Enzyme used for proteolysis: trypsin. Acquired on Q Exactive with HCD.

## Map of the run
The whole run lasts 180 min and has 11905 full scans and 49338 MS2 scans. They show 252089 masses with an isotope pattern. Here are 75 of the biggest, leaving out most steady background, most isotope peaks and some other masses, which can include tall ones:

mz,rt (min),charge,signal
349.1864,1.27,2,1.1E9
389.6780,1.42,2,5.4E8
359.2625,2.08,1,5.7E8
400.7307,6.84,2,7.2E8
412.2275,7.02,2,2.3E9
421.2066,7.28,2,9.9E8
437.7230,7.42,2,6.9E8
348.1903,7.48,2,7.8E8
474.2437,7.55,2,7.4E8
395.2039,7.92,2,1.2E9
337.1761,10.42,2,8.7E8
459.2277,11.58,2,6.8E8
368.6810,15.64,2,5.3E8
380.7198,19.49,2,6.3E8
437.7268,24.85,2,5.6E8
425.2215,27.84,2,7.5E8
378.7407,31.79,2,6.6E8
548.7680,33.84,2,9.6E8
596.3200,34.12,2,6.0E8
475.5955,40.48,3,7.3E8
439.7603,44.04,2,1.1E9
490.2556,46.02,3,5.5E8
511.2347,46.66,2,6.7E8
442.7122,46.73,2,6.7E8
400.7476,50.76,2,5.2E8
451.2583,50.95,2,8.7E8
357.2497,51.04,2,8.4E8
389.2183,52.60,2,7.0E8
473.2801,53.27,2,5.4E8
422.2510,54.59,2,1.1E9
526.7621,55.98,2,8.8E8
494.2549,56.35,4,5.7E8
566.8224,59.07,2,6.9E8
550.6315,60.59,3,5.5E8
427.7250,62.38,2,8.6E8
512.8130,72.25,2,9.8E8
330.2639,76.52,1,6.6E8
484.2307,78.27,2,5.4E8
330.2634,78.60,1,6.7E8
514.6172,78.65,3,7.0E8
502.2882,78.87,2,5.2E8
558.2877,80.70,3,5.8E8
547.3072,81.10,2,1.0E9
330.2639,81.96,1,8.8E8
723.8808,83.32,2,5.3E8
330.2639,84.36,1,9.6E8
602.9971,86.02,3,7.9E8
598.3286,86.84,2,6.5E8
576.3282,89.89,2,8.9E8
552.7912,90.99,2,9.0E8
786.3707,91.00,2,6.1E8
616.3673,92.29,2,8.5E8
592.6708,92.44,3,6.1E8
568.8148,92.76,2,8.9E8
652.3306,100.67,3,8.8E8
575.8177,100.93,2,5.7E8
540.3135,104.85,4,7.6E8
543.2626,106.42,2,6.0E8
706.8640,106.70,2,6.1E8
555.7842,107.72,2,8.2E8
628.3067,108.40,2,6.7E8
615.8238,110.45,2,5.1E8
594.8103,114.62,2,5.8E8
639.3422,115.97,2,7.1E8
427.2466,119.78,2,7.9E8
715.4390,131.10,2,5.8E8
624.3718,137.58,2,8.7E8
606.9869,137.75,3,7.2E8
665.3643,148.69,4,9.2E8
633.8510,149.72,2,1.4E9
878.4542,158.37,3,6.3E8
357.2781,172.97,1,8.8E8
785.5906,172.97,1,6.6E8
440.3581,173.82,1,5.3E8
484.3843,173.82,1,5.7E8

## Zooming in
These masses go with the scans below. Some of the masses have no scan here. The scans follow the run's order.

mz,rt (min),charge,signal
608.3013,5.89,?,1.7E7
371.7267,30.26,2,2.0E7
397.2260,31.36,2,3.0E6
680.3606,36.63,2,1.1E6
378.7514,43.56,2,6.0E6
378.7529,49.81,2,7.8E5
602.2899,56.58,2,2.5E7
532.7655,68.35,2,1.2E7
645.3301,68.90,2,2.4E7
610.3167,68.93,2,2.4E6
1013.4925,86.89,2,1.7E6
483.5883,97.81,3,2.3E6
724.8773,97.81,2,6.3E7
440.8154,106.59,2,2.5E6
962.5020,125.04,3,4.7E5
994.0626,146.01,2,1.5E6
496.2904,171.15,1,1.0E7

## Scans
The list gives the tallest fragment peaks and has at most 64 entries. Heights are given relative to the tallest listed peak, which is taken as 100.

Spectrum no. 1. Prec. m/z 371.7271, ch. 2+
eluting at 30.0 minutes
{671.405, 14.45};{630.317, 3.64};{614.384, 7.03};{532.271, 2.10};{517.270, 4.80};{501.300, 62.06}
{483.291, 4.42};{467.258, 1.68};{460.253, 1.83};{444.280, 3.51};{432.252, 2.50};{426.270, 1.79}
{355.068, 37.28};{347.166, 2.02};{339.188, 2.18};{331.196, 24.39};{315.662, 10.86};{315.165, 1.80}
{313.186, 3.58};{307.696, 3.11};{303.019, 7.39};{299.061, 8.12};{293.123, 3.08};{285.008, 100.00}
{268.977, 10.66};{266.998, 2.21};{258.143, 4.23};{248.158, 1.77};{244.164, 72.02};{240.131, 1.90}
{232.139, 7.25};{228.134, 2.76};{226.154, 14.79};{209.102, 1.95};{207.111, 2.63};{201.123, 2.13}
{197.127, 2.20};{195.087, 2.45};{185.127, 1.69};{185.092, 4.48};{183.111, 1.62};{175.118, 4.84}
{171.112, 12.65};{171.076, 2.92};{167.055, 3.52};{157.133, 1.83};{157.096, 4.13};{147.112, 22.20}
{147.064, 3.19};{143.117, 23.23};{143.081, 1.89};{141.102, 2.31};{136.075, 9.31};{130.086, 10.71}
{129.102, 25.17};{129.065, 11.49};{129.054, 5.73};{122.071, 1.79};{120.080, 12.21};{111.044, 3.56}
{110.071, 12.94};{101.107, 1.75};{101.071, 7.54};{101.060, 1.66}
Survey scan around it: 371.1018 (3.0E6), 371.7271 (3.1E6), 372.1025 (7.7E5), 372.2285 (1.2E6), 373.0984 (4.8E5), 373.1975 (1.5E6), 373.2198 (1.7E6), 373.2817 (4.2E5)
Potential peptides: {"QLGSLPK": "fairly confident"}
Matched peaks: a1 (101.071) | imm(K) (101.107) | y1-H2O (129.102) | y1-NH3 (130.086) | y1 (147.112) | y2-H2O (226.154) | internal LGS-H2O (240.131) | y2 (244.164) | internal LGS (258.143) | y6²⁺ (307.696) | y4-H2O (426.270) | y4 (444.280) | y5-H2O (483.291) | y5 (501.300) | y6 (614.384)

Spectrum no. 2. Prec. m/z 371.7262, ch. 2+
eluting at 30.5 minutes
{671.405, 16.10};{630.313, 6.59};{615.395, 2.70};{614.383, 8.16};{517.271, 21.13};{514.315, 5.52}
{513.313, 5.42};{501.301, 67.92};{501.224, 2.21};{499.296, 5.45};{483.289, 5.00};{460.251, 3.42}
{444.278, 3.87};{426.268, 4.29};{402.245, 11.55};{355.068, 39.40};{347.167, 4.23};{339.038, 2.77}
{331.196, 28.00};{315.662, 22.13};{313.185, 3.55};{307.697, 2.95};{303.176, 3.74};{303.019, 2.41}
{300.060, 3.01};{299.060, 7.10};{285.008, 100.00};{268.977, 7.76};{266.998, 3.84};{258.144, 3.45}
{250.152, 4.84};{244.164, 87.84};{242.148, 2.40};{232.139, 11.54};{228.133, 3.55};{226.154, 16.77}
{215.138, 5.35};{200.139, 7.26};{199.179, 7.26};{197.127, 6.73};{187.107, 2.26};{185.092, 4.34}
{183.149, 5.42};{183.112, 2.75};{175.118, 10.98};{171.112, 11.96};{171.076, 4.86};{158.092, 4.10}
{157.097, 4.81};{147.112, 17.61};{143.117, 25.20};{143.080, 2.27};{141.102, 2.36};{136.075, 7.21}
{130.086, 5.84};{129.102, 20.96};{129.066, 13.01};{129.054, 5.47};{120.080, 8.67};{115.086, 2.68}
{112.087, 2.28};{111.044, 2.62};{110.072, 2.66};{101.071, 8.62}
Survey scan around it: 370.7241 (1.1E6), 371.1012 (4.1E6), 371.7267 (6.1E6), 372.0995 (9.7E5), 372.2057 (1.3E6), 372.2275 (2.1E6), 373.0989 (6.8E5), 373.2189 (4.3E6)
The same precursor as scan 1. Recurring here: that scan's y1, y2, y4, y5, y6 and y6²⁺.
Potential peptides: {"QLGSLPK": "fairly confident"}
Matched peaks: a1 (101.071) | y1-H2O (129.102) | y1-NH3 (130.086) | y1 (147.112) | y2-H2O (226.154) | b2 (242.148) | y2 (244.164) | internal LGS (258.144) | y6²⁺ (307.697) | y4-H2O (426.268) | y4 (444.278) | y5-H2O (483.289) | y5 (501.301) | y6 (614.383)

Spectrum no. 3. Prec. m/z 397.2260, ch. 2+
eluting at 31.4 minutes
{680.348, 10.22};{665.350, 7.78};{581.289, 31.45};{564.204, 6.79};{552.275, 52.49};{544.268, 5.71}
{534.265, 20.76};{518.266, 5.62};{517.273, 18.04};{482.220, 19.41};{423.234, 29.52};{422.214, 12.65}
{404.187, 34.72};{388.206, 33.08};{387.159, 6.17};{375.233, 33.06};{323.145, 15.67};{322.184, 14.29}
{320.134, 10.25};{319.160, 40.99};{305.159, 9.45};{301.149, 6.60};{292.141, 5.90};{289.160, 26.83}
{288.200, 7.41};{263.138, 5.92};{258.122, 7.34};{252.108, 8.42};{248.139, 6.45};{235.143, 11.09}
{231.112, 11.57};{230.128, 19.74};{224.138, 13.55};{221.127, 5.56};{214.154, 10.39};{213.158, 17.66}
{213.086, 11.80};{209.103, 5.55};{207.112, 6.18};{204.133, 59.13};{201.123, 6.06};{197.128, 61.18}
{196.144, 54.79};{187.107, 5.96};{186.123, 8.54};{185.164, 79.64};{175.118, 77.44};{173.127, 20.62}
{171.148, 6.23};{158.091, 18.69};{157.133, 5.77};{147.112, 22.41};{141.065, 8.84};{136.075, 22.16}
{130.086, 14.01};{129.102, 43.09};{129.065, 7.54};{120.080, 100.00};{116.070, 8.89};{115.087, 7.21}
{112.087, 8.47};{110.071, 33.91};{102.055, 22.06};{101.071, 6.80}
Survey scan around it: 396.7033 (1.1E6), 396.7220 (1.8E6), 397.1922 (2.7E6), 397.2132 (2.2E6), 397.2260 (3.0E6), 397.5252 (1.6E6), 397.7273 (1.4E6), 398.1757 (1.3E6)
Potential peptides: {"IVVYDGK": "confident"}
Matched peaks: y1-H2O (129.102) | y1-NH3 (130.086) | imm(Y) (136.075) | y1 (147.112) | a2 (185.164) | y2-H2O (186.123) | y2-NH3 (187.107) | y2 (204.133) | b2 (213.158) | y3-H2O (301.149) | y3 (319.160) | y4 (482.220) | y5 (581.289) | y6 (680.348)

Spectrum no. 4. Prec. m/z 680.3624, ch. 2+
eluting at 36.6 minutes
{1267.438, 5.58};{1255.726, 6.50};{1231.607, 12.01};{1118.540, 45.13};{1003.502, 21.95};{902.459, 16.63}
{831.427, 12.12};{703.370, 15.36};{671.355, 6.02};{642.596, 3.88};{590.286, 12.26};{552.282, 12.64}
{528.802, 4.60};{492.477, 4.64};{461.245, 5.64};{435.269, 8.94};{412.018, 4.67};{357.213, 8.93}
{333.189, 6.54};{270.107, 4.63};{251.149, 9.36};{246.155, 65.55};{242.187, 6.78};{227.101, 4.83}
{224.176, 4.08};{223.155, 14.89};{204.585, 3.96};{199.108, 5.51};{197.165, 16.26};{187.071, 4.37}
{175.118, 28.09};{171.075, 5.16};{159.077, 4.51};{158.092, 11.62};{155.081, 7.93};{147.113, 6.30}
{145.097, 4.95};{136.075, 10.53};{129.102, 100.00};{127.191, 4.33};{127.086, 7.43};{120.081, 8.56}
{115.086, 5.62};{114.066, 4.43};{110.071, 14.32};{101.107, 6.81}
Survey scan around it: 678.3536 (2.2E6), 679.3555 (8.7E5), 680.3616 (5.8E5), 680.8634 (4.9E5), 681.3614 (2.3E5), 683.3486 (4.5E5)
Potential peptides: {"KIDTAQIEQSAR": "confident"}
Matched peaks: a1 (101.107) | y1-NH3 (158.092) | internal SA (159.077) | y1 (175.118) | b2-H2O (224.176) | b2 (242.187) | y2 (246.155) | y3 (333.189) | b3 (357.213) | y4 (461.245) | y5 (590.286) | prec-H2O²⁺ (671.355) | y6 (703.370) | y7 (831.427) | y8 (902.459) | y9 (1003.502) | y10 (1118.540)

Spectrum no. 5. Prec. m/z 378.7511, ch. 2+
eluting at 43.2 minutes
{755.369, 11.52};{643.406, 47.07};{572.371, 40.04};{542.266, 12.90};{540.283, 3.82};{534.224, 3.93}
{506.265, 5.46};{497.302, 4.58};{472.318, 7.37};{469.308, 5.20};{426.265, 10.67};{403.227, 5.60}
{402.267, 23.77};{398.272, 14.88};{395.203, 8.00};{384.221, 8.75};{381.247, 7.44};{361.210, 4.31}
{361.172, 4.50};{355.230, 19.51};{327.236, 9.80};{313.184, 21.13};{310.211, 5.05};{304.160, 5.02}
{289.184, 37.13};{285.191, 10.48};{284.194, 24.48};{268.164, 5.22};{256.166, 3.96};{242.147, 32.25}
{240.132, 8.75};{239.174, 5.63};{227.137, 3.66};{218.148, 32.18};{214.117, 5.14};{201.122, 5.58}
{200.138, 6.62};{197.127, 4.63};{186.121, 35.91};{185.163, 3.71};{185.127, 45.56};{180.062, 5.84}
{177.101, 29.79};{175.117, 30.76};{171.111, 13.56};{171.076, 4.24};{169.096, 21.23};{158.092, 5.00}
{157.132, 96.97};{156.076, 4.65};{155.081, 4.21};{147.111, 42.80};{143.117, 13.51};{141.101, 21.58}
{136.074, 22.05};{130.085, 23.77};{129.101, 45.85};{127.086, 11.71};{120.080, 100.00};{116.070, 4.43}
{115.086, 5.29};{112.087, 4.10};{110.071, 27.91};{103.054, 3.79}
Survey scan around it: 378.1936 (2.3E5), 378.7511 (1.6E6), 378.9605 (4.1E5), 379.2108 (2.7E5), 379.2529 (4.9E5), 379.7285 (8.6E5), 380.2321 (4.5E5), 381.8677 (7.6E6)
Potential peptides: {"IAGILAAK": "confident"}
Matched peaks: y1-H2O (129.101) | y1-NH3 (130.085) | internal GI-CO (143.117) | y1 (147.111) | a2 (157.132) | internal GI (171.111) | b2 (185.127) | y2-H2O (200.138) | y2-NH3 (201.122) | y2 (218.148) | b3 (242.147) | internal GIL (284.194) | y3 (289.184) | a4 (327.236) | b4 (355.230) | y4 (402.267) | y6 (572.371) | y7 (643.406)

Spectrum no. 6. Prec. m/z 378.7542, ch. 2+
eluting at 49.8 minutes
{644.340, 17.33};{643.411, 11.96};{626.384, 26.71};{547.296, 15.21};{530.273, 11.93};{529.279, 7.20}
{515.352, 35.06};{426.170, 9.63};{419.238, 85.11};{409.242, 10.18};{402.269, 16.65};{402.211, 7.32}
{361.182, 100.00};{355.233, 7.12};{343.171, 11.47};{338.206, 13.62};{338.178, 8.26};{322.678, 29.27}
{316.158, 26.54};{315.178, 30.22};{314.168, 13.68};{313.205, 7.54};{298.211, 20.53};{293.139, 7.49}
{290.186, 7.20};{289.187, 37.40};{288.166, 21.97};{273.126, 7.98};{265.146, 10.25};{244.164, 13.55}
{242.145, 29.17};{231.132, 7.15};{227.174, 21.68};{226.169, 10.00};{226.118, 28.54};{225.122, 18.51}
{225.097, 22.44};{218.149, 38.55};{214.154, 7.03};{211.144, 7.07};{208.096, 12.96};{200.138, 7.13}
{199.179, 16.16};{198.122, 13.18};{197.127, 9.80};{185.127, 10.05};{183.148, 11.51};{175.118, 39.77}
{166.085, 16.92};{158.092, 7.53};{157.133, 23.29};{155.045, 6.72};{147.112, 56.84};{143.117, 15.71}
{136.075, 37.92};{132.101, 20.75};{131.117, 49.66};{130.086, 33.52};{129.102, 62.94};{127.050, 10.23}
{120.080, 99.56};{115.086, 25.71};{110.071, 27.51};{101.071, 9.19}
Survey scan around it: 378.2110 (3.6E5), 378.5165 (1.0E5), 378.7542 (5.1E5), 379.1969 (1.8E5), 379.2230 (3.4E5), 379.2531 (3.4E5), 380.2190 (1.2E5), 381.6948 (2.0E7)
Same precursor as scan 5, but 7 min later. The peaks in common include that scan's b2, b4, y1, y2, y3, y4 and y7.
Potential peptides: {"IAGILAAK": "fairly confident", "LQLAALK": "doubtful"}
Matched peaks under the best match: y1-H2O (129.102) | y1-NH3 (130.086) | y1 (147.112) | a2 (157.133) | b2 (185.127) | y2-H2O (200.138) | a3 (214.154) | y2 (218.149) | y3 (289.187) | internal ILA (298.211) | b4 (355.233) | y4 (402.269) | y5 (515.352) | y7-NH3 (626.384) | y7 (643.411)

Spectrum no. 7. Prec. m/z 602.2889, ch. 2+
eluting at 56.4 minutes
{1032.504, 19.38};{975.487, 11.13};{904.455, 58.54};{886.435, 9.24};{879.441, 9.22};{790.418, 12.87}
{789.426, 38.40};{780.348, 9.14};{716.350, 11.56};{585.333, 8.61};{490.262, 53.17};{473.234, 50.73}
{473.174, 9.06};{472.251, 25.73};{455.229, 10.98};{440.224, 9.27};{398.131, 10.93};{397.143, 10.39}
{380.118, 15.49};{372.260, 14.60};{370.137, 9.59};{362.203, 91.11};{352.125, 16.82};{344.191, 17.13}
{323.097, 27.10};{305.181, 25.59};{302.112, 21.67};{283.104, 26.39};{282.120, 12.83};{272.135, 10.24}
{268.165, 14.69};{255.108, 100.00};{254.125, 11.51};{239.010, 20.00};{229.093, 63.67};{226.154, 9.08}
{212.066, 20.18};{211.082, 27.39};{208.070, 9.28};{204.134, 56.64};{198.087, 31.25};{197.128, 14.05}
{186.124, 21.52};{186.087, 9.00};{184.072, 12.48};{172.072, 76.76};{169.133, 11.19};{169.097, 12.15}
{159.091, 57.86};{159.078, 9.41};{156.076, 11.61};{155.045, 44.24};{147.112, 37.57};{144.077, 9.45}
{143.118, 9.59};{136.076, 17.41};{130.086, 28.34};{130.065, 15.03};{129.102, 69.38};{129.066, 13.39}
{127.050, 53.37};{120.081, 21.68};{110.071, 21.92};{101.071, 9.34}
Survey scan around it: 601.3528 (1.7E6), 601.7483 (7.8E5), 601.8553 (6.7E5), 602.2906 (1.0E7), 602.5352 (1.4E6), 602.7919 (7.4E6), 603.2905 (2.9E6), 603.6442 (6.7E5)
Potential peptides: {"GNGADWLQGTGK": "confident"}
Matched peaks: imm(Q) (101.071) | internal GA (129.066) | y1-H2O (129.102) | y1-NH3 (130.086) | a2 (144.077) | y1 (147.112) | b2-NH3 (155.045) | internal GT (159.078) | imm(W) (159.091) | b2 (172.072) | internal QG (186.087) | y2-H2O (186.124) | y2 (204.134) | b3-H2O (211.082) | b3-NH3 (212.066) | b3 (229.093) | b4-H2O (282.120) | b4-NH3 (283.104) | internal DW (302.112) | y3 (305.181) | y4-H2O (344.191) | y4 (362.203) | b5-H2O (397.143) | b5-NH3 (398.131) | y5-H2O (472.251) | y5-NH3 (473.234) | y5 (490.262) | y6-H2O (585.333) | y7 (789.426) | y8-H2O (886.435) | y8 (904.455) | y9 (975.487) | y10 (1032.504)

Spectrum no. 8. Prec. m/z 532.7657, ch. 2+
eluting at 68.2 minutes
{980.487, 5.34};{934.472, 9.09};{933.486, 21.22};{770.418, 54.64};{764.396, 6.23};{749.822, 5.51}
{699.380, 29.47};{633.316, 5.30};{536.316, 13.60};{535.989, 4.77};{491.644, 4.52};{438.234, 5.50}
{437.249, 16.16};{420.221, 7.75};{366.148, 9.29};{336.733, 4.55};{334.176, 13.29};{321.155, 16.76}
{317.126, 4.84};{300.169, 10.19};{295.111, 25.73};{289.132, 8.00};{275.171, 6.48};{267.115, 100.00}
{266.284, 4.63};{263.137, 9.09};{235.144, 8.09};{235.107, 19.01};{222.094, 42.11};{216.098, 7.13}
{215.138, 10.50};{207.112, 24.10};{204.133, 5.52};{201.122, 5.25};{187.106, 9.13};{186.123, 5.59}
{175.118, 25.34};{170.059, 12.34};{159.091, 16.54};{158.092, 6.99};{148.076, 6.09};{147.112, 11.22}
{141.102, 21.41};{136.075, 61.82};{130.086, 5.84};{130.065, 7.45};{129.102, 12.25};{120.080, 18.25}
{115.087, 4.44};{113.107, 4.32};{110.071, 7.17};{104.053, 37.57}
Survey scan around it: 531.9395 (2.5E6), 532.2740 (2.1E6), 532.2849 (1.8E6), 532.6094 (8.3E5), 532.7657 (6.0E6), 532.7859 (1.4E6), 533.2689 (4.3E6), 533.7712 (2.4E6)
Potential peptides: {"MYAYVVYR": "confident"}
Matched peaks: imm(M) (104.053) | imm(Y) (136.075) | y1-NH3 (158.092) | y1 (175.118) | internal YA-CO (207.112) | internal YA (235.107) | internal YV-CO (235.144) | internal YV (263.137) | a2 (267.115) | b2 (295.111) | y2-NH3 (321.155) | internal AYV (334.176) | b3 (366.148) | y3-NH3 (420.221) | y3 (437.249) | y4 (536.316) | y5 (699.380) | y6 (770.418) | y7 (933.486)

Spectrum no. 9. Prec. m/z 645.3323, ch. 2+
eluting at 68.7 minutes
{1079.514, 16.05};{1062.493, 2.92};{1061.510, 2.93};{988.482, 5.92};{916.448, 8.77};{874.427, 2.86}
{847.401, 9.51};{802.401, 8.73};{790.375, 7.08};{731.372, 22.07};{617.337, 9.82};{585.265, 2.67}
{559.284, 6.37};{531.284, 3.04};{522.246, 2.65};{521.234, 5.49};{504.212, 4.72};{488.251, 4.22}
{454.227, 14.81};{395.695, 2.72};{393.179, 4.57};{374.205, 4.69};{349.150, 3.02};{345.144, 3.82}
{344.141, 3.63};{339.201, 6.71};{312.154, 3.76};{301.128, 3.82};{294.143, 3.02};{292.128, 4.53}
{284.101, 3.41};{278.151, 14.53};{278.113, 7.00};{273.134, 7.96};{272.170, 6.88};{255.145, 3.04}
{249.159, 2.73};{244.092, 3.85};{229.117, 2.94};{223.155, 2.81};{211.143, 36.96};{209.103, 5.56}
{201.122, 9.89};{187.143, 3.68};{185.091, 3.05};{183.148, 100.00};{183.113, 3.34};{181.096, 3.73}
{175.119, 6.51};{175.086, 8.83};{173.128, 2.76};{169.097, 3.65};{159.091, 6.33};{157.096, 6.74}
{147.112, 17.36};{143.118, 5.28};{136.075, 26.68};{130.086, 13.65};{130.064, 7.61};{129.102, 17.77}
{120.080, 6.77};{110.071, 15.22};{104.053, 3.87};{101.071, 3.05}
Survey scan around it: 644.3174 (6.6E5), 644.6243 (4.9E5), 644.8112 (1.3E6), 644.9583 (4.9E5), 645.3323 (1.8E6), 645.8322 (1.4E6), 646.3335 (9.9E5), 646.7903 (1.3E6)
Potential peptides: {"PIYNAPIQDMK": "confident"}
Matched peaks: imm(Q) (101.071) | imm(M) (104.053) | y1-H2O (129.102) | y1-NH3 (130.086) | imm(Y) (136.075) | y1 (147.112) | internal AP (169.097) | a2 (183.148) | b2 (211.143) | internal QD (244.092) | internal YN (278.113) | y2 (278.151) | internal PIQ (339.201) | internal YNA (349.150) | b3 (374.205) | y3 (393.179) | internal PIQD (454.227) | b4 (488.251) | y4-NH3 (504.212) | y4 (521.234) | b5 (559.284) | internal PIQDM (585.265) | y6 (731.372) | y7 (802.401) | y8 (916.448) | y9-H2O (1061.510) | y9-NH3 (1062.493) | y9 (1079.514)

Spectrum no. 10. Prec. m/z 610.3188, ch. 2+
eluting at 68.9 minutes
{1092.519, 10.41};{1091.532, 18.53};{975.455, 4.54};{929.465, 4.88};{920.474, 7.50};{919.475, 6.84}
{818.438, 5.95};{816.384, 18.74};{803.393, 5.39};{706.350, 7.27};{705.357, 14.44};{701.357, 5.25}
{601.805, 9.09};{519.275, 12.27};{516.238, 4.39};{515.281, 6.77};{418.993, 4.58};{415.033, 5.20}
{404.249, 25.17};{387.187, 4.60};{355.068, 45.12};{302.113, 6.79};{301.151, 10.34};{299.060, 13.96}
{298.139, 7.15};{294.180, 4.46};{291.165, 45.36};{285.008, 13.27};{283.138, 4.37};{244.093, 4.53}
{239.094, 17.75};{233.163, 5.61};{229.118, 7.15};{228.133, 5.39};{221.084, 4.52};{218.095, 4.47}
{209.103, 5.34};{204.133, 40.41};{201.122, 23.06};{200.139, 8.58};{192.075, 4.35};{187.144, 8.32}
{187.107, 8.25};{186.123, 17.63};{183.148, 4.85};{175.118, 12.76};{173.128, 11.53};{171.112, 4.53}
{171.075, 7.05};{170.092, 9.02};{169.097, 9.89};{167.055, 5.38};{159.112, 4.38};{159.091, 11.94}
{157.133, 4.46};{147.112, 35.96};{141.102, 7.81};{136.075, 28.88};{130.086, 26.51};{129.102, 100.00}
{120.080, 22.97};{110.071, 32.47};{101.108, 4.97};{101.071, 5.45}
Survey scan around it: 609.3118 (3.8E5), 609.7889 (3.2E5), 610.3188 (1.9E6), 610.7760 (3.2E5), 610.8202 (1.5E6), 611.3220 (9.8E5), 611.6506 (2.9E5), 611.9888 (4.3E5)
Potential peptides: {"KGDTLWDISGK": "confident"}
Matched peaks: a1 (101.108) | y1-H2O (129.102) | y1-NH3 (130.086) | y1 (147.112) | imm(W) (159.091) | b2-NH3 (169.097) | internal IS-CO (173.128) | b2 (186.123) | y2-NH3 (187.107) | internal IS (201.122) | y2 (204.133) | internal DI (229.118) | b3-H2O (283.138) | y3 (291.165) | b3 (301.151) | internal WD (302.113) | internal GDTL (387.187) | y4 (404.249) | b5 (515.281) | y5 (519.275) | prec-NH3²⁺ (601.805) | b6 (701.357) | y6 (705.357) | b7 (816.384) | y7 (818.438) | b8 (929.465) | y10 (1091.532)

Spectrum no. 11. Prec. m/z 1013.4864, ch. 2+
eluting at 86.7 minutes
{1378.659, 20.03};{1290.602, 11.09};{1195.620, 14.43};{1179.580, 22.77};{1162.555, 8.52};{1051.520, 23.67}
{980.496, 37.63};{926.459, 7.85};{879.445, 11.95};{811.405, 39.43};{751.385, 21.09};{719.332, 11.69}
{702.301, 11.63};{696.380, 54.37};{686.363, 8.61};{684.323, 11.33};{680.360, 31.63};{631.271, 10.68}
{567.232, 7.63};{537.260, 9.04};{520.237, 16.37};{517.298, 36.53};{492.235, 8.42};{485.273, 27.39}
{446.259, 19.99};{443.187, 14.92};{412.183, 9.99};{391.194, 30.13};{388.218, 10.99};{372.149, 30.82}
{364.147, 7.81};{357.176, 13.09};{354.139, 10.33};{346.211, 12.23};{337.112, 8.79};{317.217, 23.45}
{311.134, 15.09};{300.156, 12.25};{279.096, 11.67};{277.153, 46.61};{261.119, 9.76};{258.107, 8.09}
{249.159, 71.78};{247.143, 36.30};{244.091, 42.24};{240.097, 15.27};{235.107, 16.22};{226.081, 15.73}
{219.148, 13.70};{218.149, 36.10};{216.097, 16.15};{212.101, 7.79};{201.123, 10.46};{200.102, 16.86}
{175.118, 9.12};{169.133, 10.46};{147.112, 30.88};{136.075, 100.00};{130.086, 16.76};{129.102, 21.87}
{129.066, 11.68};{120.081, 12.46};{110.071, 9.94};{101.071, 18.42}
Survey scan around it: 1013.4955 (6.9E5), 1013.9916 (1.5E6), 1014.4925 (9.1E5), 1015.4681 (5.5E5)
Potential peptides: {"YLNEQAQQATQAYAEVAK": "fairly confident"}
Matched peaks: imm(Q) (101.071) | y1-H2O (129.102) | y1-NH3 (130.086) | imm(Y) (136.075) | y1 (147.112) | internal QA (200.102) | y2-NH3 (201.123) | internal NE-CO (216.097) | y2 (218.149) | internal NE-H2O (226.081) | internal AY (235.107) | internal EQ-H2O (240.097) | internal NE (244.091) | a2 (249.159) | internal EQ (258.107) | b2 (277.153) | internal AEV (300.156) | y3 (317.217) | internal NEQ-H2O (354.139) | internal LNE (357.176) | internal YAE (364.147) | internal NEQ (372.149) | b3 (391.194) | internal NEQA (443.187) | y4 (446.259) | y5 (517.298) | b4 (520.237) | b5-NH3 (631.271) | y6 (680.360) | b6-NH3 (702.301) | b6 (719.332) | y7 (751.385) | y8 (879.445) | y9 (980.496) | y10 (1051.520) | y11-NH3 (1162.555) | y11 (1179.580)

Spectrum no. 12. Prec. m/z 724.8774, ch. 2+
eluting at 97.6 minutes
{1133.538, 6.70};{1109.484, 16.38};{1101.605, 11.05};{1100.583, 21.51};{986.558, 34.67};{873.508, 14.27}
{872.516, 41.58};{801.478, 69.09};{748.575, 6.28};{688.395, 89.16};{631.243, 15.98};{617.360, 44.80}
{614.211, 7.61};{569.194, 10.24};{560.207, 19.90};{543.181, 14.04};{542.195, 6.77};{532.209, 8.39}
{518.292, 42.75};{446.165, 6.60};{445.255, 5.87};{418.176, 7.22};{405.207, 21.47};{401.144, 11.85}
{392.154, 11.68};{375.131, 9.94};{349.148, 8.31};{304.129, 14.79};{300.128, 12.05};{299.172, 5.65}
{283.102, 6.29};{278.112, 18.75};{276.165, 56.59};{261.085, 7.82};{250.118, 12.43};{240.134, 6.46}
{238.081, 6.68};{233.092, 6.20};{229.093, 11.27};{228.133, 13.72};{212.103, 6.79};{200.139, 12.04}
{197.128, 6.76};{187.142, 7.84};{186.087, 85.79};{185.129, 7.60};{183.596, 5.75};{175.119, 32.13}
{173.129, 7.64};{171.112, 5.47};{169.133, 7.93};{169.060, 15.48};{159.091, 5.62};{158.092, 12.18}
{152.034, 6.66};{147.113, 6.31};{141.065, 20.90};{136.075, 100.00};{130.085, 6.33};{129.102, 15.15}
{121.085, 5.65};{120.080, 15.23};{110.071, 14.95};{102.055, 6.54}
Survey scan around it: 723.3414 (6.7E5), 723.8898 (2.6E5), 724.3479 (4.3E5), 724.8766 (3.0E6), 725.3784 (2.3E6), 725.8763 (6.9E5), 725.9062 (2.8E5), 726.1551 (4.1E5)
Potential peptides: {"ANYNNALAVLETR": "confident"}
Matched peaks: imm(E) (102.055) | imm(Y) (136.075) | a2 (158.092) | b2-NH3 (169.060) | internal AV (171.112) | y1 (175.119) | internal AL (185.129) | b2 (186.087) | internal NN (229.093) | internal NY-CO (250.118) | y2 (276.165) | internal NY (278.112) | internal NAL (299.172) | internal NNA (300.128) | b3 (349.148) | internal NYN (392.154) | y3 (405.207) | b4-NH3 (446.165) | y4 (518.292) | b5-NH3 (560.207) | y5 (617.360) | b6-NH3 (631.243) | y6 (688.395) | y7 (801.478) | y8 (872.516) | y9 (986.558)

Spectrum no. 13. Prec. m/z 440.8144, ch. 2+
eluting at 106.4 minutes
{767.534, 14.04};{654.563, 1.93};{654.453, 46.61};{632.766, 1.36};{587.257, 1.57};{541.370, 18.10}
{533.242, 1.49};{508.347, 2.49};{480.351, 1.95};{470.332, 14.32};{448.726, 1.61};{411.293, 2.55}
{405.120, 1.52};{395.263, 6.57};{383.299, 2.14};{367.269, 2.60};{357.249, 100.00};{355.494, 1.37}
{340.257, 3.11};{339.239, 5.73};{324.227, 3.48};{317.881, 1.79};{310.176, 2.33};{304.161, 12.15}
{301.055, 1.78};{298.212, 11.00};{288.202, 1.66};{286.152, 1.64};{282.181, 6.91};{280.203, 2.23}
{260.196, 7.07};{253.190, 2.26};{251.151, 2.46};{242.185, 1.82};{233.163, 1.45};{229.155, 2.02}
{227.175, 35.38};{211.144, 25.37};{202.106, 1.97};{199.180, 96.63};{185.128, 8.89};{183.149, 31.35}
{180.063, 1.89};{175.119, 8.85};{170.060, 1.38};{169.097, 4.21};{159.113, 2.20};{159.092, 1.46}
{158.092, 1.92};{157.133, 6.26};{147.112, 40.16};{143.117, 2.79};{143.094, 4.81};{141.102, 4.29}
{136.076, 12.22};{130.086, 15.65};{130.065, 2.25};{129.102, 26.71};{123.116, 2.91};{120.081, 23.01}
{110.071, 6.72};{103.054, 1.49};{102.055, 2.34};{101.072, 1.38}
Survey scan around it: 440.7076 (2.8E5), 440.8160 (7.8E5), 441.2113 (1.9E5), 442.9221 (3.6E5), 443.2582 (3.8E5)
Potential peptides: {"ILLALPIK": "confident"}
Matched peaks: y1-H2O (129.102) | y1-NH3 (130.086) | y1 (147.112) | internal LA-CO (157.133) | internal LP-CO (183.149) | internal LA (185.128) | a2 (199.180) | internal LP (211.144) | b2 (227.175) | y2-H2O (242.185) | y2 (260.196) | internal ALP (282.181) | internal LLA (298.212) | internal LPI (324.227) | y3-H2O (339.239) | b3 (340.257) | y3 (357.249) | a4 (383.299) | internal LALP (395.263) | b4 (411.293) | y4 (470.332) | y5 (541.370) | y6 (654.453) | y7 (767.534)

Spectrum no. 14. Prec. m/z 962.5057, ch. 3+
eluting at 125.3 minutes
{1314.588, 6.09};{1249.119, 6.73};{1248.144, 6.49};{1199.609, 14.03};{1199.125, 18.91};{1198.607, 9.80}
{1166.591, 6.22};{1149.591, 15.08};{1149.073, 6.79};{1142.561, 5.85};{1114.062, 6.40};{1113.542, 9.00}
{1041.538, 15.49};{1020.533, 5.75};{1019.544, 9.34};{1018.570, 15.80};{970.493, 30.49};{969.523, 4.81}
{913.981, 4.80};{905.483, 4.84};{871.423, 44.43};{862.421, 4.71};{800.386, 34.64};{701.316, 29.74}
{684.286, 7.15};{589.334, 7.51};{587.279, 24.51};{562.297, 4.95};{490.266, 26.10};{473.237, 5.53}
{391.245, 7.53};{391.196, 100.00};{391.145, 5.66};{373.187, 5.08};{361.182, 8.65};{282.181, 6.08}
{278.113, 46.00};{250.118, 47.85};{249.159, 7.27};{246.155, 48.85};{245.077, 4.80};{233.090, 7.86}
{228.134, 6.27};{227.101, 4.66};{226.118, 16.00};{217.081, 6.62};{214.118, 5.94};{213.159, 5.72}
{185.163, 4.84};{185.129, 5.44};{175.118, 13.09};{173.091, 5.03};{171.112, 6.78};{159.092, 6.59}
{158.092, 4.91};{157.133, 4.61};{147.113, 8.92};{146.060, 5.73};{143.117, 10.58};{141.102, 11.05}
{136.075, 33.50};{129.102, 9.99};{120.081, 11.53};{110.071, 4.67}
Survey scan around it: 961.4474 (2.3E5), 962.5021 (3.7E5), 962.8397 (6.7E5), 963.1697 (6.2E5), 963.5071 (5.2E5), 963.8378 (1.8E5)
Potential peptides: {"NYLVVATTRPETLLGDTAVAVNPEDAR": "confident"}
Matched peaks: imm(Y) (136.075) | internal VA-CO (143.117) | y1-NH3 (158.092) | internal VA (171.112) | internal AT (173.091) | y1 (175.118) | internal LV-CO (185.163) | internal LV (213.159) | internal VN (214.118) | internal DT (217.081) | internal PE (227.101) | internal ED (245.077) | y2 (246.155) | a2 (250.118) | b2 (278.113) | y3 (361.182) | b3-H2O (373.187) | b3 (391.196) | b4-NH3 (473.237) | b4 (490.266) | y5 (587.279) | b5 (589.334) | y6-NH3 (684.286) | y6 (701.316) | y7 (800.386) | y8 (871.423) | b17-H2O²⁺ (913.981) | y9 (970.493) | b9 (1018.570) | y10 (1041.538) | y11 (1142.561) | y22²⁺ (1149.073) | y23²⁺ (1198.607) | y24²⁺ (1248.144)

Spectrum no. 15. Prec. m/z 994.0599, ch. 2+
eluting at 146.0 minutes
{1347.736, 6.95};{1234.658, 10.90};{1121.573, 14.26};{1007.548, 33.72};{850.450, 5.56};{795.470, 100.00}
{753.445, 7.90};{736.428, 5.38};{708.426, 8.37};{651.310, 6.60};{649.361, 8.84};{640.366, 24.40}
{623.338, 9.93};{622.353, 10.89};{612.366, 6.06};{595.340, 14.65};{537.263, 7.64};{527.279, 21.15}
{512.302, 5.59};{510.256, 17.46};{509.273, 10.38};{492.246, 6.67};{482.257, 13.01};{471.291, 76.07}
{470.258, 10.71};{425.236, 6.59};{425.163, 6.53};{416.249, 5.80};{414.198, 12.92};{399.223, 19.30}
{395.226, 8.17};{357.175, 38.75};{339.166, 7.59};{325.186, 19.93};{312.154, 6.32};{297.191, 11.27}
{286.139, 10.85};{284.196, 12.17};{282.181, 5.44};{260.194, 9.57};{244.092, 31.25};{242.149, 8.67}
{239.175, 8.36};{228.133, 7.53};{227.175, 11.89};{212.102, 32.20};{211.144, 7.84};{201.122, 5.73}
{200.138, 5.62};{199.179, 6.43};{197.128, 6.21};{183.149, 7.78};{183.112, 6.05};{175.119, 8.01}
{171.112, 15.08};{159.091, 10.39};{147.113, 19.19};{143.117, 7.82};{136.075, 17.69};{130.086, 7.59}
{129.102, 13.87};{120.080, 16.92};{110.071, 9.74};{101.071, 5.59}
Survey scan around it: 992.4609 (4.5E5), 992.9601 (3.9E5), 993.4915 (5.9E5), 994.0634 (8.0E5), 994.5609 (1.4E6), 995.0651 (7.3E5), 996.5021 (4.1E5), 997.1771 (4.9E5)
Potential peptides: {"LGIDQLILNPDPGGLPNIK": "confident"}
Matched peaks: imm(Q) (101.071) | y1-H2O (129.102) | y1-NH3 (130.086) | a2 (143.117) | y1 (147.113) | b2 (171.112) | internal LP-CO (183.149) | internal LI-CO (199.179) | internal LN-CO (200.138) | internal LP (211.144) | internal NP (212.102) | internal LI (227.175) | internal LN (228.133) | internal QL (242.149) | internal DQ (244.092) | y2 (260.194) | b3 (284.196) | internal GID (286.139) | internal LNP (325.186) | internal IDQ (357.175) | b4 (399.223) | internal GIDQ (414.198) | internal IDQL (470.258) | y4 (471.291) | b5-H2O (509.273) | b5-NH3 (510.256) | b5 (527.279) | internal PDPGGL (537.263) | a6 (612.366) | b6-H2O (622.353) | b6-NH3 (623.338) | b6 (640.366) | b7-NH3 (736.428) | b7 (753.445) | y8 (795.470) | y10 (1007.548) | y11 (1121.573) | y12 (1234.658) | y13 (1347.736)

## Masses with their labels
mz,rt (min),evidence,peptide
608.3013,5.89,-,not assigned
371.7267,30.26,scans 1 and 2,QLGSLPK
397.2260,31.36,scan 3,IVVYDGK
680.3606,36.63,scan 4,KIDTAQIEQSAR
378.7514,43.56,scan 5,IAGILAAK
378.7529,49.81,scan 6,IAGILAAK
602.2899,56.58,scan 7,GNGADWLQGTGK
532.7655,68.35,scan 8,MYAYVVYR
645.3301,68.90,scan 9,PIYNAPIQDMK
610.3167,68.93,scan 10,KGDTLWDISGK
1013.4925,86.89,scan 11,YLNEQAQQATQAYAEVAK
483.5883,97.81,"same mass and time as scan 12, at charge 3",ANYNNALAVLETR
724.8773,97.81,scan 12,ANYNNALAVLETR
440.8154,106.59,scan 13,ILLALPIK
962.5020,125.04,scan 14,NYLVVATTRPETLLGDTAVAVNPEDAR
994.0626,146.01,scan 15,LGIDQLILNPDPGGLPNIK
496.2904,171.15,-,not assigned